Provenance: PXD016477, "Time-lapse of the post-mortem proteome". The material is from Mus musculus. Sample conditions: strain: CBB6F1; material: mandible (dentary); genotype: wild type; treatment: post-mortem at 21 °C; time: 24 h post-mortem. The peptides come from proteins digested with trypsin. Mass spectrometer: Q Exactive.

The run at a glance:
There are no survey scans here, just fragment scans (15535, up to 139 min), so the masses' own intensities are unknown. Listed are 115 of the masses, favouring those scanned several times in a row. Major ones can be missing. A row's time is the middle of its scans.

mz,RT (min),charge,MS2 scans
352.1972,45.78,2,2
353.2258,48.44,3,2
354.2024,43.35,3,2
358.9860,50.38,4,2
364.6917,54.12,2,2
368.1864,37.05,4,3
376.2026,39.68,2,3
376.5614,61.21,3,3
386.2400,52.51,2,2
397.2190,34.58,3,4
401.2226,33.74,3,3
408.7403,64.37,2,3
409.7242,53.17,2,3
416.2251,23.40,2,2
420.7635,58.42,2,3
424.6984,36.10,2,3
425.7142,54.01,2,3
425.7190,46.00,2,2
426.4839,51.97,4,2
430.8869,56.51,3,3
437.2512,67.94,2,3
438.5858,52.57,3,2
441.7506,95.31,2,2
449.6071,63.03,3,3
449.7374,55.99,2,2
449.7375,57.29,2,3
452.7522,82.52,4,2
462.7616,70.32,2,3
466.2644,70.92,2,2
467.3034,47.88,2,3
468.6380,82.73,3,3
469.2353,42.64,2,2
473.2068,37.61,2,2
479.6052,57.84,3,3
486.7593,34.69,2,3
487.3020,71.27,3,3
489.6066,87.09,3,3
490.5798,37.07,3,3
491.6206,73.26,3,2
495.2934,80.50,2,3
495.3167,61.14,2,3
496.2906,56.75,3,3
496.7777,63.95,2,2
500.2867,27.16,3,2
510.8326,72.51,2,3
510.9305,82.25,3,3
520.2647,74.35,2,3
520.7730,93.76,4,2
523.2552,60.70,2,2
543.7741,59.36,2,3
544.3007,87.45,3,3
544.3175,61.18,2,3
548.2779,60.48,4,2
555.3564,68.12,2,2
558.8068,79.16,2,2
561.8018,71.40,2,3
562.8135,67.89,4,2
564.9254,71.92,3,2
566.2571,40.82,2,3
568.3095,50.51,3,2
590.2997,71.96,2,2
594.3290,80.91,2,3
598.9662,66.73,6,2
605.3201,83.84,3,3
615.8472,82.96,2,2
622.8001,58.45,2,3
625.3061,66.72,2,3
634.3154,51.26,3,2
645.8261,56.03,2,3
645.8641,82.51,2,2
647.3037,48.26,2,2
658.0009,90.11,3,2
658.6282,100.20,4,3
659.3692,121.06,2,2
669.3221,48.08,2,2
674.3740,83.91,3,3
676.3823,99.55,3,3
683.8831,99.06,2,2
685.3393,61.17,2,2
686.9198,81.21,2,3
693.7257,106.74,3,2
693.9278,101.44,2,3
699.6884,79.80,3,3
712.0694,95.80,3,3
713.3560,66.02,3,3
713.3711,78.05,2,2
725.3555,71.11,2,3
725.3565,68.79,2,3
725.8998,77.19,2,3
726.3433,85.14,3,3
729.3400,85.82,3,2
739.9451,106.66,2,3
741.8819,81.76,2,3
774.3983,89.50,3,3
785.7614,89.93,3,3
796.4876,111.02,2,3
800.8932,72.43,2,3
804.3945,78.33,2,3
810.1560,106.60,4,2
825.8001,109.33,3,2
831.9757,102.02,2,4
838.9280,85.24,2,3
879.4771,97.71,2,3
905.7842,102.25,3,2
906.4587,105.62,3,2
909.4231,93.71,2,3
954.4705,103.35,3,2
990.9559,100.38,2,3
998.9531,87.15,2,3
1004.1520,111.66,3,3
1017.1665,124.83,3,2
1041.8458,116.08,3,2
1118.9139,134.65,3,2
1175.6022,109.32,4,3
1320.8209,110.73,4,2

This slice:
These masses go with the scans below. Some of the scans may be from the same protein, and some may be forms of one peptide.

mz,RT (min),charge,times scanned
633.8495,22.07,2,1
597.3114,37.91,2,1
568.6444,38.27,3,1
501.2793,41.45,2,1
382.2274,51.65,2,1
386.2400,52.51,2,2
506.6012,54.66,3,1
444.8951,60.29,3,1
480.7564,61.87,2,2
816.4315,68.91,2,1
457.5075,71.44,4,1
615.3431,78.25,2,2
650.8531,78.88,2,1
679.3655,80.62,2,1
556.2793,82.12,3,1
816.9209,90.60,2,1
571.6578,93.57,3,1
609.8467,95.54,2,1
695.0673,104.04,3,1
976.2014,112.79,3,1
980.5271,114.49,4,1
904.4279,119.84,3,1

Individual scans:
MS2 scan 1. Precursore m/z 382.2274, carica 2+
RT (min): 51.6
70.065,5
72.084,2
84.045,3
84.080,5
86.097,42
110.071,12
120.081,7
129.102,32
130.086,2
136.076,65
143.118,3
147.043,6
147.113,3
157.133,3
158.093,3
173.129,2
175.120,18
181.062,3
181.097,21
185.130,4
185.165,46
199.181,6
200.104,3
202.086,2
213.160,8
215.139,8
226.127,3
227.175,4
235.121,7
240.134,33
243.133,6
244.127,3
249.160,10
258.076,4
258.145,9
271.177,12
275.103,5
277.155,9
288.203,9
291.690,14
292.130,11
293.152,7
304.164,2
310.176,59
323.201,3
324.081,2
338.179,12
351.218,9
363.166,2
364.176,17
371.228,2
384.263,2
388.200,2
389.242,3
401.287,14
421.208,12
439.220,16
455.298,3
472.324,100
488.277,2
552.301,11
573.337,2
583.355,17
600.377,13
Sequences that fit: {"YGAALLR": 0.98}
Protein: Matrix extracellular phosphoglycoprotein (Mepe, Q8K4L6) (or a close relative)
Matched peaks: [(86.10, "Imm-L/I"), (136.08, "Imm-Y"), (157.13, "AL-CO internal"), (158.09, "y1-NH3"), (175.12, "y1"), (185.13, "AL internal"), (199.18, "LL-CO internal"), (200.10, "GAA internal"), (227.18, "LL internal"), (271.18, "y2-NH3"), (288.20, "y2"), (292.13, "b3"), (363.17, "b4"), (384.26, "y3-NH3"), (401.29, "y3"), (455.30, "y4-NH3"), (472.32, "y4"), (583.36, "y6-NH3"), (600.38, "y6")]

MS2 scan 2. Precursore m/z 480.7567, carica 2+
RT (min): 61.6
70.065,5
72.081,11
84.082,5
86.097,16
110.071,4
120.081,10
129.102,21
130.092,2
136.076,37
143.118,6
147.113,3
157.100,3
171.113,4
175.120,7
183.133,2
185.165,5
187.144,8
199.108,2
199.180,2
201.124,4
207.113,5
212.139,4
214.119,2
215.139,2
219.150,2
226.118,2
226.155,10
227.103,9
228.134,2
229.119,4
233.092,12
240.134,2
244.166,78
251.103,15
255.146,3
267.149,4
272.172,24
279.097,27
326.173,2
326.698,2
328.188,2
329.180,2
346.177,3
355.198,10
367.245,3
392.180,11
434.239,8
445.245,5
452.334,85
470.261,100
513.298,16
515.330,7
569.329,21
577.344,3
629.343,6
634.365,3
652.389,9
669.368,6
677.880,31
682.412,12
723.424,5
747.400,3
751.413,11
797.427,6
Sequences that fit: {"YDLVPEPK": 0.99}
Protein: Cytochrome c oxidase subunit 5A, mitochondrial (Cox5a, P12787)
Matched peaks: [(70.07, "Imm-P"), (72.08, "Imm-V"), (84.08, "Imm-K-NH3"), (86.10, "Imm-L/I"), (129.10, "y1-H2O"), (136.08, "Imm-Y"), (147.11, "y1"), (199.11, "PE-CO internal"), (201.12, "DL-CO internal"), (226.16, "y2-H2O"), (227.10, "PE internal"), (229.12, "DL internal"), (244.17, "y2"), (251.10, "a2"), (279.10, "b2"), (326.17, "VPE internal"), (328.19, "DLV internal"), (355.20, "y3-H2O"), (392.18, "b3"), (470.26, "y4"), (569.33, "y5"), (682.41, "y6")]

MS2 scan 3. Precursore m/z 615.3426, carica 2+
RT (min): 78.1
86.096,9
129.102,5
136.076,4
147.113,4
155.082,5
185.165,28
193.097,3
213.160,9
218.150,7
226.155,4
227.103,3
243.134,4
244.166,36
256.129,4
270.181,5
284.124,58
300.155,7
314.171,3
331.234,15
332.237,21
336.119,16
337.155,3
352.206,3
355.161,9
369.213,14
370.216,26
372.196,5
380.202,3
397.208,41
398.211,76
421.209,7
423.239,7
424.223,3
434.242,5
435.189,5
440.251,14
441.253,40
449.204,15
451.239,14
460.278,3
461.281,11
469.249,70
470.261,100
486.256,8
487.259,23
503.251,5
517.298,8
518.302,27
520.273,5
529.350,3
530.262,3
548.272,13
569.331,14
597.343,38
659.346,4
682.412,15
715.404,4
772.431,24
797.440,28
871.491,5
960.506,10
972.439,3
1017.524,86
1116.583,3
Relative to scan 2, this peptide measures about 269.17 Da heavier. Shared peaks include that scan's y1, y2, y4, y5 and y6. Moved by the same mass: that scan's b2 to 548.27 (b5 here).
Sequences that fit: {"LVGYDLVPEPK": 0.99}
Protein: Cytochrome c oxidase subunit 5A, mitochondrial (Cox5a, P12787)
Matched peaks: [(86.10, "Imm-L/I"), (129.10, "y1-H2O"), (136.08, "Imm-Y"), (147.11, "y1"), (185.17, "a2"), (213.16, "b2"), (226.16, "y2-H2O"), (244.17, "y2"), (270.18, "b3"), (336.12, "GYD internal"), (435.19, "VGYD internal"), (449.20, "GYDL internal"), (470.26, "y4"), (520.27, "a5"), (530.26, "b5-H2O"), (548.27, "b5"), (569.33, "y5"), (682.41, "y6"), (797.44, "y7"), (960.51, "y8"), (1017.52, "y9"), (1116.58, "y10")]

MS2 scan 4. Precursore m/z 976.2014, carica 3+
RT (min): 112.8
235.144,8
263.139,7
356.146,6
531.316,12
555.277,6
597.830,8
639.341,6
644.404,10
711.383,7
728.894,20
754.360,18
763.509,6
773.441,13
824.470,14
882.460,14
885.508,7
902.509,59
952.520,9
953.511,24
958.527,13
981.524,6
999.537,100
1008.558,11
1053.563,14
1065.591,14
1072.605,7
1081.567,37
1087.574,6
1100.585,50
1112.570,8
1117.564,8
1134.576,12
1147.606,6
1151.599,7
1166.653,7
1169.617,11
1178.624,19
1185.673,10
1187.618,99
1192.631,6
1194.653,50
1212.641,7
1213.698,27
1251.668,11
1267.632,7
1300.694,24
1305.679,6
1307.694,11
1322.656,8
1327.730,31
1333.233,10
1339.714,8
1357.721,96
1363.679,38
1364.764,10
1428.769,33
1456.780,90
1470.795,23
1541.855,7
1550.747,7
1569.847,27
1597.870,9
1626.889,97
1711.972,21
Sequences that fit: {"YVIQELRPTLNELGISTPEELGLDKV": 0.99}
Protein: Cytochrome c oxidase subunit 5A, mitochondrial (Cox5a, P12787)
Matched peaks: [(235.14, "a2"), (263.14, "b2"), (356.15, "PEE internal"), (531.32, "y5"), (555.28, "PTLNE internal"), (644.40, "y6"), (728.89, "b12^2"), (773.44, "y7"), (902.51, "b7"), (981.52, "y9-H2O"), (999.54, "y9"), (1100.59, "y10"), (1187.62, "y11"), (1213.70, "b10"), (1300.69, "y12"), (1327.73, "b11"), (1339.71, "y13-H2O"), (1357.72, "y13"), (1456.78, "b12"), (1470.80, "y14"), (1626.89, "b14")]

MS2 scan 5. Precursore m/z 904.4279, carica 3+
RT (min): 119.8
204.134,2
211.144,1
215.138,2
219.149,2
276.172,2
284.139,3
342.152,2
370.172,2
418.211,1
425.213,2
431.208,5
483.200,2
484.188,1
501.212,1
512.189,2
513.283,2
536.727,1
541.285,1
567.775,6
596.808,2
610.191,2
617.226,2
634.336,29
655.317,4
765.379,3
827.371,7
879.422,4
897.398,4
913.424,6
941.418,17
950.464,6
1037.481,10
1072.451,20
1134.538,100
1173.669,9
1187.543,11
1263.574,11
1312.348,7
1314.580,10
Sequences that fit: no peptide assigned

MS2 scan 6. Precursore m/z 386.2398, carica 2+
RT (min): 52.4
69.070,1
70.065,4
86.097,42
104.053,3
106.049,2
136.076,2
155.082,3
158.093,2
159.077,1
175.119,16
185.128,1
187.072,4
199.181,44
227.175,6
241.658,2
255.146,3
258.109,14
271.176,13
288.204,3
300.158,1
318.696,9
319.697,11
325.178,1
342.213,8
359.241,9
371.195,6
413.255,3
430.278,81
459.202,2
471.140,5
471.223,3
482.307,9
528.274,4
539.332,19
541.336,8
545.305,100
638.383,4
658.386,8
Sequences that fit: {"IIDAALR": 0.95}
Protein: Cytochrome c oxidase subunit 5A, mitochondrial (Cox5a, P12787)
Matched peaks: [(86.10, "Imm-L/I"), (158.09, "y1-NH3"), (159.08, "DA-CO internal"), (175.12, "y1"), (185.13, "AL internal"), (187.07, "DA internal"), (199.18, "a2"), (227.18, "b2"), (258.11, "DAA internal"), (271.18, "y2-NH3"), (288.20, "y2"), (300.16, "IDA internal"), (342.21, "y3-NH3"), (359.24, "y3"), (371.20, "IDAA internal"), (413.26, "y4-NH3"), (430.28, "y4"), (528.27, "y5-NH3"), (545.31, "y5"), (658.39, "y6")]

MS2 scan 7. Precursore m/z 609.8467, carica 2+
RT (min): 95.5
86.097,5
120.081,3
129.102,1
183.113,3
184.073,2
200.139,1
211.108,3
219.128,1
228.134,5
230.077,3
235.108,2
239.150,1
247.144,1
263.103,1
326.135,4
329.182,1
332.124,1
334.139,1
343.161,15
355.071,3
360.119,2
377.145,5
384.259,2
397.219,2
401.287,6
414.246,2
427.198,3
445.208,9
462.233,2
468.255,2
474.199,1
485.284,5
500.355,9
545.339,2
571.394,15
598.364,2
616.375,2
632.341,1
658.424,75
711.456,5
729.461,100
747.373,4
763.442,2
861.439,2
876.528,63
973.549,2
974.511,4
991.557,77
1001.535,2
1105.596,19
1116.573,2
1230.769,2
Sequences that fit: {"LNDFASAVRIL": 0.99}
Protein: Cytochrome c oxidase subunit 5A, mitochondrial (Cox5a, P12787)
Matched peaks: [(86.10, "Imm-L/I"), (120.08, "Imm-F"), (200.14, "a2"), (211.11, "b2-NH3"), (228.13, "b2"), (230.08, "ND internal"), (235.11, "DF-CO internal"), (263.10, "DF internal"), (326.14, "b3-NH3"), (329.18, "ASAV internal"), (334.14, "DFA internal"), (343.16, "b3"), (377.15, "NDF internal"), (384.26, "y3-NH3"), (401.29, "y3"), (414.25, "SAVR internal"), (500.36, "y4"), (571.39, "y5"), (658.42, "y6"), (711.46, "y7-H2O"), (729.46, "y7"), (876.53, "y8"), (973.55, "y9-H2O"), (974.51, "b9"), (991.56, "y9"), (1105.60, "y10")]

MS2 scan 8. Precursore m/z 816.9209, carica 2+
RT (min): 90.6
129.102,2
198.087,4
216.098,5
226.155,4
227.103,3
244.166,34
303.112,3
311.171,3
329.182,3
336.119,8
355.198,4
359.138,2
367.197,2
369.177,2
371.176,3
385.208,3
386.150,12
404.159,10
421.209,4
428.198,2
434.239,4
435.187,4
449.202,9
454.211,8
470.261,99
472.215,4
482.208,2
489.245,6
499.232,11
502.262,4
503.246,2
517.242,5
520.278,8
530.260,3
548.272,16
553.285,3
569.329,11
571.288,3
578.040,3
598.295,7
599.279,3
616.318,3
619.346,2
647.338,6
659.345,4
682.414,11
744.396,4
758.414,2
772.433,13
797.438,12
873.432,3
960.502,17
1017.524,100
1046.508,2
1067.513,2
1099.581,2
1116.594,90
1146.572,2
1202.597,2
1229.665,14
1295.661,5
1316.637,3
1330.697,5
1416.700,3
Compared with scan 3, the neutral mass is about 403.16 Da heavier. Shared peaks include scan 3's y2, y4, y5, y6, y7, y8, y9 and y10. Moved by the same mass: scan 3's b2 to 616.32 (b6 here).
Sequences that fit: {"GMNTLVGYDLVPEPK": 0.99}
Protein: Cytochrome c oxidase subunit 5A, mitochondrial (Cox5a, P12787)
Matched peaks: [(129.10, "y1-H2O"), (198.09, "NT-H2O internal"), (216.10, "NT internal"), (226.16, "y2-H2O"), (227.10, "PE internal"), (244.17, "y2"), (303.11, "b3"), (311.17, "NTL-H2O internal"), (329.18, "NTL internal"), (336.12, "GYD internal"), (355.20, "y3-H2O"), (386.15, "b4-H2O"), (404.16, "b4"), (435.19, "VGYD internal"), (449.20, "GYDL internal"), (470.26, "y4"), (489.25, "a5"), (499.23, "b5-H2O"), (517.24, "b5"), (569.33, "y5"), (598.30, "b6-H2O"), (599.28, "b6-NH3"), (616.32, "b6"), (682.41, "y6"), (797.44, "y7"), (960.50, "y8"), (1017.52, "y9"), (1116.59, "y10")]

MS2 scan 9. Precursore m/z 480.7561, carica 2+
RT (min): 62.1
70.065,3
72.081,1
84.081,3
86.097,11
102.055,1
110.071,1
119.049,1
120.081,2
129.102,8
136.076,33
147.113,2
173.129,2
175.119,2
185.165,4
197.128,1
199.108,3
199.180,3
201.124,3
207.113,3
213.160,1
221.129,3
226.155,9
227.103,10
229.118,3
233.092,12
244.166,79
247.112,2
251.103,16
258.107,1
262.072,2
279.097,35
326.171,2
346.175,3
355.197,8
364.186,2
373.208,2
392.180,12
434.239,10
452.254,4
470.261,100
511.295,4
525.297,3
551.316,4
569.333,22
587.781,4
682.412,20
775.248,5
The same precursor as scan 2. The peaks in common include that scan's b2, b3, y1, y2, y4, y5 and y6.
Sequences that fit: {"YDLVPEPK": 0.99}
Protein: Cytochrome c oxidase subunit 5A, mitochondrial (Cox5a, P12787)
Matched peaks: [(70.07, "Imm-P"), (72.08, "Imm-V"), (84.08, "Imm-K-NH3"), (86.10, "Imm-L/I"), (102.06, "Imm-E"), (129.10, "y1-H2O"), (136.08, "Imm-Y"), (147.11, "y1"), (185.17, "LV-CO internal"), (197.13, "VP internal"), (199.11, "PE-CO internal"), (201.12, "DL-CO internal"), (213.16, "LV internal"), (226.16, "y2-H2O"), (227.10, "PE internal"), (229.12, "DL internal"), (244.17, "y2"), (251.10, "a2"), (279.10, "b2"), (326.17, "VPE internal"), (355.20, "y3-H2O"), (364.19, "a3"), (373.21, "y3"), (392.18, "b3"), (452.25, "y4-H2O"), (470.26, "y4"), (551.32, "y5-H2O"), (569.33, "y5"), (682.41, "y6")]

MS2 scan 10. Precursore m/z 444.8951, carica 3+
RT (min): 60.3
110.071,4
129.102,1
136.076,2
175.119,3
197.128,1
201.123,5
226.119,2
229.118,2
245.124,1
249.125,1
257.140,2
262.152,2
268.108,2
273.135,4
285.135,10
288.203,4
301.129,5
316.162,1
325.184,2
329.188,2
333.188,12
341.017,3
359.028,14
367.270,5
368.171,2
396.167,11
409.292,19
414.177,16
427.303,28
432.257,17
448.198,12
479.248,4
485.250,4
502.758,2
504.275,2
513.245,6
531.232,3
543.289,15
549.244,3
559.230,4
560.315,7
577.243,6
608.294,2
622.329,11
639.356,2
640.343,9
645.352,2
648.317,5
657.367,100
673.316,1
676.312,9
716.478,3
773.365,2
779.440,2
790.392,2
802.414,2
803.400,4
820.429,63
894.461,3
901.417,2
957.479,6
Sequences that fit: {"VEFHYPQVASR": 0.99}
Protein: Matrix extracellular phosphoglycoprotein (Mepe, Q8K4L6)
Matched peaks: [(110.07, "Imm-H"), (136.08, "Imm-Y"), (175.12, "y1"), (201.12, "a2"), (226.12, "PQ internal"), (229.12, "b2"), (245.12, "y2-NH3"), (257.14, "FH-CO internal"), (262.15, "y2"), (273.14, "HY-CO internal"), (285.14, "FH internal"), (301.13, "HY internal"), (316.16, "y3-NH3"), (329.19, "y6^2"), (333.19, "y3"), (396.17, "EFH-H2O internal"), (414.18, "EFH internal"), (432.26, "y4"), (448.20, "FHY internal"), (479.25, "y8^2"), (485.25, "a4"), (513.25, "b4"), (543.29, "y5-NH3"), (560.32, "y5"), (577.24, "EFHY internal"), (608.29, "y10-H2O^2"), (639.36, "y6-H2O"), (640.34, "y6-NH3"), (648.32, "a5"), (657.37, "y6"), (676.31, "b5"), (773.37, "b6"), (802.41, "y7-H2O"), (803.40, "y7-NH3"), (820.43, "y7"), (901.42, "b7")]

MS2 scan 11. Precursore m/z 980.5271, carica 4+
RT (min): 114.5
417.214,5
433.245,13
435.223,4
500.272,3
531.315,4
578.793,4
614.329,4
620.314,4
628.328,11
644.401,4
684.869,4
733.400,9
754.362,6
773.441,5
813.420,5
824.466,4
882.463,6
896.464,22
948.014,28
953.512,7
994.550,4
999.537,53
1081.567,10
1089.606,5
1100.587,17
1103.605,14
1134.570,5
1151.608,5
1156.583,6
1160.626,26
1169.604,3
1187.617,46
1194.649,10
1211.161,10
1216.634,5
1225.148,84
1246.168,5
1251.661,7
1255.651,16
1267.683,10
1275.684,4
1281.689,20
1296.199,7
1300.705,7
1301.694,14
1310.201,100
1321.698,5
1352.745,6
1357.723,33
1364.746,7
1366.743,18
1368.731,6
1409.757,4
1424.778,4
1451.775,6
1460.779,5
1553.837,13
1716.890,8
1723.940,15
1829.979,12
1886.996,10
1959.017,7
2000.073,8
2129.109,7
Compared with scan 4, the neutral mass is about 992.50 Da heavier. Recurring here: scan 4's y5, y6, y7, y9, y10, y11, y12 and y13. Shifted by that mass, divided by the ion's charge: that scan's b2 to 1255.65 (b11 here), b12^2 to 1225.15 (b21^2 here).
Sequences that fit: {"AGPHKEIYPYVIQELRPTLNELGISTPEELGLDKV": 0.99}
Protein: Cytochrome c oxidase subunit 5A, mitochondrial (Cox5a, P12787)
Matched peaks: [(500.27, "y9^2"), (531.32, "y5"), (578.79, "b10^2"), (620.31, "b6"), (628.33, "b11^2"), (644.40, "y6"), (684.87, "b12^2"), (733.40, "b7"), (773.44, "y7"), (813.42, "b14^2"), (896.46, "b8"), (948.01, "b16^2"), (999.54, "y9"), (1100.59, "y10"), (1103.61, "b19^2"), (1156.58, "b10"), (1160.63, "b20^2"), (1169.60, "y11-H2O"), (1187.62, "y11"), (1216.63, "b21-NH3^2"), (1225.15, "b21^2"), (1255.65, "b11"), (1267.68, "y23-NH3^2"), (1281.69, "b22^2"), (1300.71, "y12"), (1301.69, "b23-NH3^2"), (1310.20, "b23^2"), (1357.72, "y13"), (1366.74, "b24^2"), (1368.73, "b12"), (1451.78, "b26-H2O^2"), (1460.78, "b26^2")]

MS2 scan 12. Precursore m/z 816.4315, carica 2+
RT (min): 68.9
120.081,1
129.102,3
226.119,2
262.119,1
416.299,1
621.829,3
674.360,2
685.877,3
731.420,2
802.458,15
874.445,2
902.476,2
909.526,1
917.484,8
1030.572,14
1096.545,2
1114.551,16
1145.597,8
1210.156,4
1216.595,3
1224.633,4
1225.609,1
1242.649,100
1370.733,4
Sequences that fit: {"FNKPDIDAWELRK": 0.99}
Protein: Cytochrome c oxidase subunit 5A, mitochondrial (Cox5a, P12787)
Matched peaks: [(120.08, "Imm-F"), (129.10, "y1-H2O"), (262.12, "b2"), (416.30, "y3"), (621.83, "y10^2"), (685.88, "y11^2"), (731.42, "y5"), (802.46, "y6"), (917.48, "y7"), (1030.57, "y8"), (1145.60, "y9"), (1224.63, "y10-H2O"), (1242.65, "y10"), (1370.73, "y11")]

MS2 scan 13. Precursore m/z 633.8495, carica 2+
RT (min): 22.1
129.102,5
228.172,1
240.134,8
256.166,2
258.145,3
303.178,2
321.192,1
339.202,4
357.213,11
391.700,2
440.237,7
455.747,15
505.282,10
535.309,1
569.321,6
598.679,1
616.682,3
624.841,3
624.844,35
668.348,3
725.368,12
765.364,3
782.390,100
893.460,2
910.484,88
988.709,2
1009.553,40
Sequences that fit: {"EKVKGGVEHAGR": 0.99}
Protein: Matrix extracellular phosphoglycoprotein (Mepe, Q8K4L6)
Matched peaks: [(228.17, "KV internal"), (240.13, "b2-H2O"), (258.15, "b2"), (303.18, "y3"), (339.20, "b3-H2O"), (357.21, "b3"), (391.70, "y8^2"), (440.24, "y4"), (455.75, "y9^2"), (505.28, "y10^2"), (624.84, "prec-H2O^2"), (668.35, "y6"), (725.37, "y7"), (765.36, "y8-NH3"), (782.39, "y8"), (893.46, "y9-NH3"), (910.48, "y9"), (1009.55, "y10")]

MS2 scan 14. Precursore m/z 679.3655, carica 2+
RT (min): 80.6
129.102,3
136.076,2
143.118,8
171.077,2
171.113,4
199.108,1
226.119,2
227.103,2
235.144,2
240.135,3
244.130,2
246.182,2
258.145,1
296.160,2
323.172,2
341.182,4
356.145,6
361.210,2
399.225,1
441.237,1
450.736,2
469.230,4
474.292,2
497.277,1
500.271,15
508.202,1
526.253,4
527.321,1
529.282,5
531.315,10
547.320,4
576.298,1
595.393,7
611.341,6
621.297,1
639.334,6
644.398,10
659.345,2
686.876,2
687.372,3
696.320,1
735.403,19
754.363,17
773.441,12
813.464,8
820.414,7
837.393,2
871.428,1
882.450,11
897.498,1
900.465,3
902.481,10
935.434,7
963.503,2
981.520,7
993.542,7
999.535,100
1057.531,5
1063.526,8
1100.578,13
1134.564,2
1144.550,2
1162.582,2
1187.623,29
Relative to scan 4, this peptide measures about 1568.87 Da lighter. Recurring here: that scan's y5, y6, y7, y9, y10 and y11.
Sequences that fit: {"GISTPEELGLDKV": 0.99}
Protein: Cytochrome c oxidase subunit 5A, mitochondrial (Cox5a, P12787)
Matched peaks: [(143.12, "a2"), (171.11, "b2"), (199.11, "TP internal"), (227.10, "PE internal"), (240.14, "b3-H2O"), (244.13, "DK internal"), (246.18, "y2"), (258.15, "b3"), (341.18, "b4-H2O"), (356.15, "PEE internal"), (361.21, "y3"), (399.23, "ISTP internal"), (469.23, "PEEL internal"), (474.29, "y4"), (500.27, "y9^2"), (526.25, "PEELG internal"), (531.32, "y5"), (639.33, "PEELGL internal"), (644.40, "y6"), (696.32, "b7-H2O"), (773.44, "y7"), (902.48, "y8"), (981.52, "y9-H2O"), (999.54, "y9"), (1100.58, "y10"), (1187.62, "y11")]

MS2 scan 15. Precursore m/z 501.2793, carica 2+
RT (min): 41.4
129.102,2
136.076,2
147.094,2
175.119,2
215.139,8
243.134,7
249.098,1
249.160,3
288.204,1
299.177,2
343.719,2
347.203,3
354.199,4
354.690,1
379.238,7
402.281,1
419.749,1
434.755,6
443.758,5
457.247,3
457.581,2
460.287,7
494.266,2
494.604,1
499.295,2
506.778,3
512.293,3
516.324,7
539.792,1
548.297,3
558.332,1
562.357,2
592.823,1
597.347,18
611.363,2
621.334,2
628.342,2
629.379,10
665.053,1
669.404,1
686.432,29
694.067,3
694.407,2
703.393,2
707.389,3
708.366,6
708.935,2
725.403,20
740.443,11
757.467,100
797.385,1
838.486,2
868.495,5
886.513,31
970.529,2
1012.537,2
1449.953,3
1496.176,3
Sequences that fit: {"YLQHLTAR": 0.99}
Protein: Lamina-associated polypeptide 2, isoforms alpha/zeta (Tmpo, Q61033)
Matched peaks: [(136.08, "Imm-Y"), (175.12, "y1"), (249.16, "a2"), (299.18, "y5^2"), (347.20, "y3"), (354.20, "y6-H2O^2"), (354.69, "y6-NH3^2"), (419.75, "y7^2"), (460.29, "y4"), (597.35, "y5"), (707.39, "y6-H2O"), (725.40, "y6"), (838.49, "y7")]

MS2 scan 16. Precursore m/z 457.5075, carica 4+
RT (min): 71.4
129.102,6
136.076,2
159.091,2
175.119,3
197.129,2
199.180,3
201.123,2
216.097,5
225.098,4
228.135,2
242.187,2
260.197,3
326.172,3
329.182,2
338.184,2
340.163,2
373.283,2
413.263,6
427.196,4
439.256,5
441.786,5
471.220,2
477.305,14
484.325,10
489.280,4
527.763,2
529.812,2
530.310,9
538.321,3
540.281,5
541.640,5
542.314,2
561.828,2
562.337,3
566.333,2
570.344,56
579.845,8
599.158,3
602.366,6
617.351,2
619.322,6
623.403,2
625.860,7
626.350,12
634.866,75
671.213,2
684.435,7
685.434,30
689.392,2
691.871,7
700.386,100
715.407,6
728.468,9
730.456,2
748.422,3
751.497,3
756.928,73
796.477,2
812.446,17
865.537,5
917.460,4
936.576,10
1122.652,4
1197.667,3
Sequences that fit: {"VSQLMEWANKRPVIR": 0.99}
Protein: Dolichyl-diphosphooligosaccharide--protein glycosyltransferase subunit MAGT1 (Magt1, Q9CQY5)
Matched peaks: [(159.09, "Imm-W"), (175.12, "y1"), (197.13, "PV internal"), (216.10, "SQ internal"), (329.18, "SQL internal"), (441.79, "y7^2"), (477.31, "y8^2"), (484.33, "y4"), (561.83, "y9-NH3^2"), (570.34, "y9^2"), (623.40, "y5-NH3"), (625.86, "y10-H2O^2"), (626.35, "y10-NH3^2"), (634.87, "y10^2"), (691.87, "y11-NH3^2"), (700.39, "y11^2"), (748.42, "y12-NH3^2"), (751.50, "y6-NH3"), (756.93, "y12^2"), (812.45, "y13-NH3^2"), (865.54, "y7-NH3"), (936.58, "y8-NH3"), (1122.65, "y9-NH3")]

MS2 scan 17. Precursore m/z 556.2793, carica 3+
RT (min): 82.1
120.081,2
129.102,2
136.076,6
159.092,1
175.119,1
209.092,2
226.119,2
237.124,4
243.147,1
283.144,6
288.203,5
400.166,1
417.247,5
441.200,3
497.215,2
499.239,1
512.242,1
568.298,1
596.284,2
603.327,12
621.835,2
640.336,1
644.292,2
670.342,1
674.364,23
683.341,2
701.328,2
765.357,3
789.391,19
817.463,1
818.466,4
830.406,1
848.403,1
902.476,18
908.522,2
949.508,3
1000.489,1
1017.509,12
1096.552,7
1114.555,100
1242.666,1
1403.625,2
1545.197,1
Sequences that fit: {"YFNKPDIDAWELR": 0.99}
Protein: Cytochrome c oxidase subunit 5A, mitochondrial (Cox5a, P12787)
Matched peaks: [(120.08, "Imm-F"), (136.08, "Imm-Y"), (159.09, "Imm-W"), (175.12, "y1"), (243.15, "NK internal"), (283.14, "a2"), (288.20, "y2"), (417.25, "y3"), (441.20, "PDID internal"), (603.33, "y4"), (621.84, "y10^2"), (670.34, "y11-NH3^2"), (674.36, "y5"), (765.36, "b6"), (789.39, "y6"), (902.48, "y7"), (1017.51, "y8"), (1096.55, "y9-H2O"), (1114.56, "y9")]

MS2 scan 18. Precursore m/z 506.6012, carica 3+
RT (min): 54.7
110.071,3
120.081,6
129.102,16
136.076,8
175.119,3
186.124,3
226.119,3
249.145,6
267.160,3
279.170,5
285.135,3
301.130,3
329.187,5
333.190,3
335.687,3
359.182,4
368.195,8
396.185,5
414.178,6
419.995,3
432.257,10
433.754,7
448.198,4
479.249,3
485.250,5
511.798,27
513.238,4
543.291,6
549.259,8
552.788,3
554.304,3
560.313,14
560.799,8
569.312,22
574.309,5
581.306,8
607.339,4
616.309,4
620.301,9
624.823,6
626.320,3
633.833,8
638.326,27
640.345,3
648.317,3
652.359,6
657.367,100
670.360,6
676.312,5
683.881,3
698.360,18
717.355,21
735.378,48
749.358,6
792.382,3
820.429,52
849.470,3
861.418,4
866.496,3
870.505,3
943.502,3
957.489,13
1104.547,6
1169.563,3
Compared with scan 10, the neutral mass is about 185.12 Da heavier. Recurring here: scan 10's y1, y3, y4, y5, y6, y6^2, y7 and y8^2. Shifted by that mass: that scan's b4 to 698.36 (b6 here), b5 to 861.42 (b7 here).
Sequences that fit: {"GKVEFHYPQVASR": 0.98}
Protein: Matrix extracellular phosphoglycoprotein (Mepe, Q8K4L6)
Matched peaks: [(110.07, "Imm-H"), (120.08, "Imm-F"), (136.08, "Imm-Y"), (175.12, "y1"), (186.12, "b2"), (226.12, "PQ internal"), (285.14, "FH internal"), (301.13, "HY internal"), (329.19, "y6^2"), (333.19, "y3"), (414.18, "EFH internal"), (432.26, "y4"), (448.20, "FHY internal"), (479.25, "y8^2"), (543.29, "b5-H2O"), (552.79, "y9^2"), (560.31, "y5"), (640.35, "y6-NH3"), (657.37, "y6"), (698.36, "b6"), (820.43, "y7"), (861.42, "b7"), (957.49, "y8"), (1104.55, "y9")]

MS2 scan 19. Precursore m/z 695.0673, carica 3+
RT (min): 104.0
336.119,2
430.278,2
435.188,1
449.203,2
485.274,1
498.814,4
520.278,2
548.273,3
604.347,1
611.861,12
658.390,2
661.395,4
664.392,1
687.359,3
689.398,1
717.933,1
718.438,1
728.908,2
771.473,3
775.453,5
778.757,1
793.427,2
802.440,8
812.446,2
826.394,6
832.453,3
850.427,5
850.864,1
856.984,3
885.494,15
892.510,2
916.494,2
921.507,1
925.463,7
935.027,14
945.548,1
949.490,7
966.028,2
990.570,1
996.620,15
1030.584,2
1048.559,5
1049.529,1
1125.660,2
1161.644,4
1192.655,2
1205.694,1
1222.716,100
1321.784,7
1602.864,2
Sequences that fit: {"TLVGYDLVPEPKIIDAALR": 0.99}
Protein: Cytochrome c oxidase subunit 5A, mitochondrial (Cox5a, P12787)
Matched peaks: [(336.12, "GYD internal"), (430.28, "y4"), (435.19, "VGYD internal"), (449.20, "GYDL internal"), (498.81, "y9^2"), (611.86, "y11^2"), (658.39, "y6"), (661.40, "y12^2"), (717.93, "y13^2"), (718.44, "y13^2+i"), (771.47, "y7"), (775.45, "y14^2"), (856.98, "y15^2"), (885.49, "y16^2"), (935.03, "y17^2"), (996.62, "y9"), (1125.66, "y10"), (1205.69, "y11-NH3"), (1222.72, "y11"), (1321.78, "y12")]

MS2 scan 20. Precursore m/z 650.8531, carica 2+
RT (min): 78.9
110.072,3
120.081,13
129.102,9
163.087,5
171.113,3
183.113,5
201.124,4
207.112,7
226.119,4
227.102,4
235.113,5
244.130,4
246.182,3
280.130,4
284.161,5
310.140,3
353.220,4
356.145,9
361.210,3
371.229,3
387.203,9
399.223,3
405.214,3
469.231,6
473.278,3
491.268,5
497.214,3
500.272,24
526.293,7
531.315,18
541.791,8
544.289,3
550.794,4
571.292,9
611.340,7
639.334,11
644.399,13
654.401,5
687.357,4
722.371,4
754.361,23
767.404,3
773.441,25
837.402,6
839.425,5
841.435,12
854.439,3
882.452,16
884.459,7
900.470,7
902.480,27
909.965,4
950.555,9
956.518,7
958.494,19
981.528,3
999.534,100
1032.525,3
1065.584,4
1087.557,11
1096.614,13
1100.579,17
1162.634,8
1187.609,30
Compared with scan 14, the neutral mass is about 57.02 Da lighter. Recurring here: that scan's y5, y6, y7, y8, y9, y9^2, y10 and y11. Shifted by that mass: scan 14's b3 to 201.12 (b2 here).
Sequences that fit: {"ISTPEELGLDKV": 0.99}
Protein: Cytochrome c oxidase subunit 5A, mitochondrial (Cox5a, P12787)
Matched peaks: [(171.11, "LG internal"), (183.11, "b2-H2O"), (201.12, "b2"), (227.10, "PE internal"), (244.13, "DK internal"), (246.18, "y2"), (284.16, "b3-H2O"), (356.15, "PEE internal"), (361.21, "y3"), (371.23, "a4"), (399.22, "b4"), (469.23, "PEEL internal"), (491.27, "y9-H2O^2"), (500.27, "y9^2"), (531.32, "y5"), (541.79, "y10-H2O^2"), (550.79, "y10^2"), (639.33, "PEELGL internal"), (644.40, "y6"), (773.44, "y7"), (902.48, "y8"), (981.53, "y9-H2O"), (999.53, "y9"), (1100.58, "y10"), (1187.61, "y11")]

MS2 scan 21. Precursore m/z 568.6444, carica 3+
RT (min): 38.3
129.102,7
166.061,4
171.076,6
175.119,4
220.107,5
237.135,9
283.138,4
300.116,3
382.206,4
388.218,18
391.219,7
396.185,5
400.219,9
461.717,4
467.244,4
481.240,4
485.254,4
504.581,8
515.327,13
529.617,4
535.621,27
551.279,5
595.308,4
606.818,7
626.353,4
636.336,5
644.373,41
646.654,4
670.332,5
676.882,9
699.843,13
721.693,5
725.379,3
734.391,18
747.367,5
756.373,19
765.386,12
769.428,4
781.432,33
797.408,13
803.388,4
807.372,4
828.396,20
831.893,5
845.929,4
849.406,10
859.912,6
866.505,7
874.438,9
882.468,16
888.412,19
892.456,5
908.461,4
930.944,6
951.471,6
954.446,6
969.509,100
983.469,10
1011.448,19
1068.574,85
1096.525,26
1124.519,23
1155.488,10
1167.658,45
Sequences that fit: {"VHDGKVVSTHEQVLR": 0.99}
Protein: Keratin, type I cytoskeletal 14 (Krt14, Q61781) (or a close relative), a common contaminant
Matched peaks: [(175.12, "y1"), (237.14, "b2"), (391.22, "y6^2"), (400.22, "DGKV internal"), (485.25, "y8^2"), (515.33, "y4"), (535.62, "y14^3"), (595.31, "b11^2"), (626.35, "y5-H2O"), (636.34, "b6"), (644.37, "y5"), (676.88, "y12^2"), (734.39, "y13^2"), (781.43, "y6"), (882.47, "y7"), (969.51, "y8"), (1068.57, "y9"), (1167.66, "y10")]

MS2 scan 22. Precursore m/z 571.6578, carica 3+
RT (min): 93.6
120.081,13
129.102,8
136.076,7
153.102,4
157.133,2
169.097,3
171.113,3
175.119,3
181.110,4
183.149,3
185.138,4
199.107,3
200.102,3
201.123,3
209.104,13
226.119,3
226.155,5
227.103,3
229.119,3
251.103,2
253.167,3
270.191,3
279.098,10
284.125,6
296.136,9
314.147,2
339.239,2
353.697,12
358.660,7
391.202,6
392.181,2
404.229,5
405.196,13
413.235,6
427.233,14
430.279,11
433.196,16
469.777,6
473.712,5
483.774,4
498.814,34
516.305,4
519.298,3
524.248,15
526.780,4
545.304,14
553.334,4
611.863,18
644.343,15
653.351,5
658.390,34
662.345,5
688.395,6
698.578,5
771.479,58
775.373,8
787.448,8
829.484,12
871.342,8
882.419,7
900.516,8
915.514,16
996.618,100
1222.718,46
Against scan 19, this peptide measures about 370.23 Da lighter. Recurring here: that scan's y4, y6, y7, y9, y9^2, y11 and y11^2.
Sequences that fit: {"YDLVPEPKIIDAALR": 0.99}
Protein: Cytochrome c oxidase subunit 5A, mitochondrial (Cox5a, P12787)
Matched peaks: [(136.08, "Imm-Y"), (175.12, "y1"), (199.11, "PE-CO internal"), (201.12, "DL-CO internal"), (226.16, "PK internal"), (227.10, "PE internal"), (229.12, "DL internal"), (251.10, "a2"), (270.19, "y2-H2O"), (279.10, "b2"), (339.24, "PKI internal"), (392.18, "b3"), (430.28, "y4"), (498.81, "y9^2"), (545.30, "y5"), (611.86, "y11^2"), (658.39, "y6"), (771.48, "y7"), (996.62, "y9"), (1222.72, "y11")]

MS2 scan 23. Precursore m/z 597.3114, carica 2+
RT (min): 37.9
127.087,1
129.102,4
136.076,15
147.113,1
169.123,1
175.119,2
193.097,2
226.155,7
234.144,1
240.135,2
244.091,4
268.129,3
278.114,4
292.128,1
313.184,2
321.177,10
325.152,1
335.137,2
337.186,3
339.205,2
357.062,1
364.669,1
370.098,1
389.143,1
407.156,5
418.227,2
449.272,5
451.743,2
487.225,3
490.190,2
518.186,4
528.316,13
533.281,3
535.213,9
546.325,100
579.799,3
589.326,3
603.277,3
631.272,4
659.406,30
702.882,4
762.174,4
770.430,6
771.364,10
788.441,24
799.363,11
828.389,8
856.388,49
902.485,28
Sequences that fit: {"AGYNEIPKSSK": 0.99}
Protein: Matrix extracellular phosphoglycoprotein (Mepe, Q8K4L6)
Matched peaks: [(129.10, "y1-H2O"), (136.08, "Imm-Y"), (147.11, "y1"), (226.16, "PK internal"), (234.14, "y2"), (244.09, "NE internal"), (278.11, "YN internal"), (292.13, "b3"), (313.18, "PKS internal"), (321.18, "y3"), (389.14, "b4-NH3"), (407.16, "YNE internal"), (449.27, "y4"), (451.74, "y8^2"), (518.19, "b5-NH3"), (528.32, "y5-H2O"), (533.28, "y9^2"), (535.21, "b5"), (546.33, "y5"), (631.27, "b6-NH3"), (659.41, "y6"), (770.43, "y7-H2O"), (788.44, "y7"), (902.49, "y8")]

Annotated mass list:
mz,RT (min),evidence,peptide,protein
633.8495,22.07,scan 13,EKVKGGVEHAGR,Mepe
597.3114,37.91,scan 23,AGYNEIPKSSK,Mepe
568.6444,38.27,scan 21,VHDGKVVSTHEQVLR,"Krt14 (or a close relative), a contaminant"
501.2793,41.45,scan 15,YLQHLTAR,Tmpo
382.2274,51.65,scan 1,YGAALLR,Mepe (or a close relative)
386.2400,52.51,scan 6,IIDAALR,Cox5a
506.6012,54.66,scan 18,GKVEFHYPQVASR,Mepe
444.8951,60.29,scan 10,VEFHYPQVASR,Mepe
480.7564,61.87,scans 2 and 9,YDLVPEPK,Cox5a
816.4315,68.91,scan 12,FNKPDIDAWELRK,Cox5a
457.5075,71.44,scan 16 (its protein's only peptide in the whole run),VSQLMEWANKRPVIR,Magt1 (rests on one peptide)
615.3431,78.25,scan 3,LVGYDLVPEPK,Cox5a
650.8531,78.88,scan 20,ISTPEELGLDKV,Cox5a
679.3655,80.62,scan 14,GISTPEELGLDKV,Cox5a
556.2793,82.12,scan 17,YFNKPDIDAWELR,Cox5a
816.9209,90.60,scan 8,GMNTLVGYDLVPEPK,Cox5a
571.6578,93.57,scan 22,YDLVPEPKIIDAALR,Cox5a
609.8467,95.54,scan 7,LNDFASAVRIL,Cox5a
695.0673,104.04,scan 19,TLVGYDLVPEPKIIDAALR,Cox5a
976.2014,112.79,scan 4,YVIQELRPTLNELGISTPEELGLDKV,Cox5a
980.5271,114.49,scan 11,AGPHKEIYPYVIQELRPTLNELGISTPEELGLDKV,Cox5a
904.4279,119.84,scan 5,unknown,-

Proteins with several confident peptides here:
- Scans 1, 10, 13, 18 and 23: 5 peptides of Matrix extracellular phosphoglycoprotein (Mepe, Q8K4L6). These scans cover residues 75-81 and 302-337 of its 441 residues. 1 of the peptides could also come from a close relative.
- Scans 2, 3, 4, 6, 7, 8, 9, 11, 12, 14, 17, 19, 20 and 22: 13 peptides of Cytochrome c oxidase subunit 5A, mitochondrial (Cox5a, P12787). These scans cover residues 55-90, 95-105 and 112-146 of its 146 residues.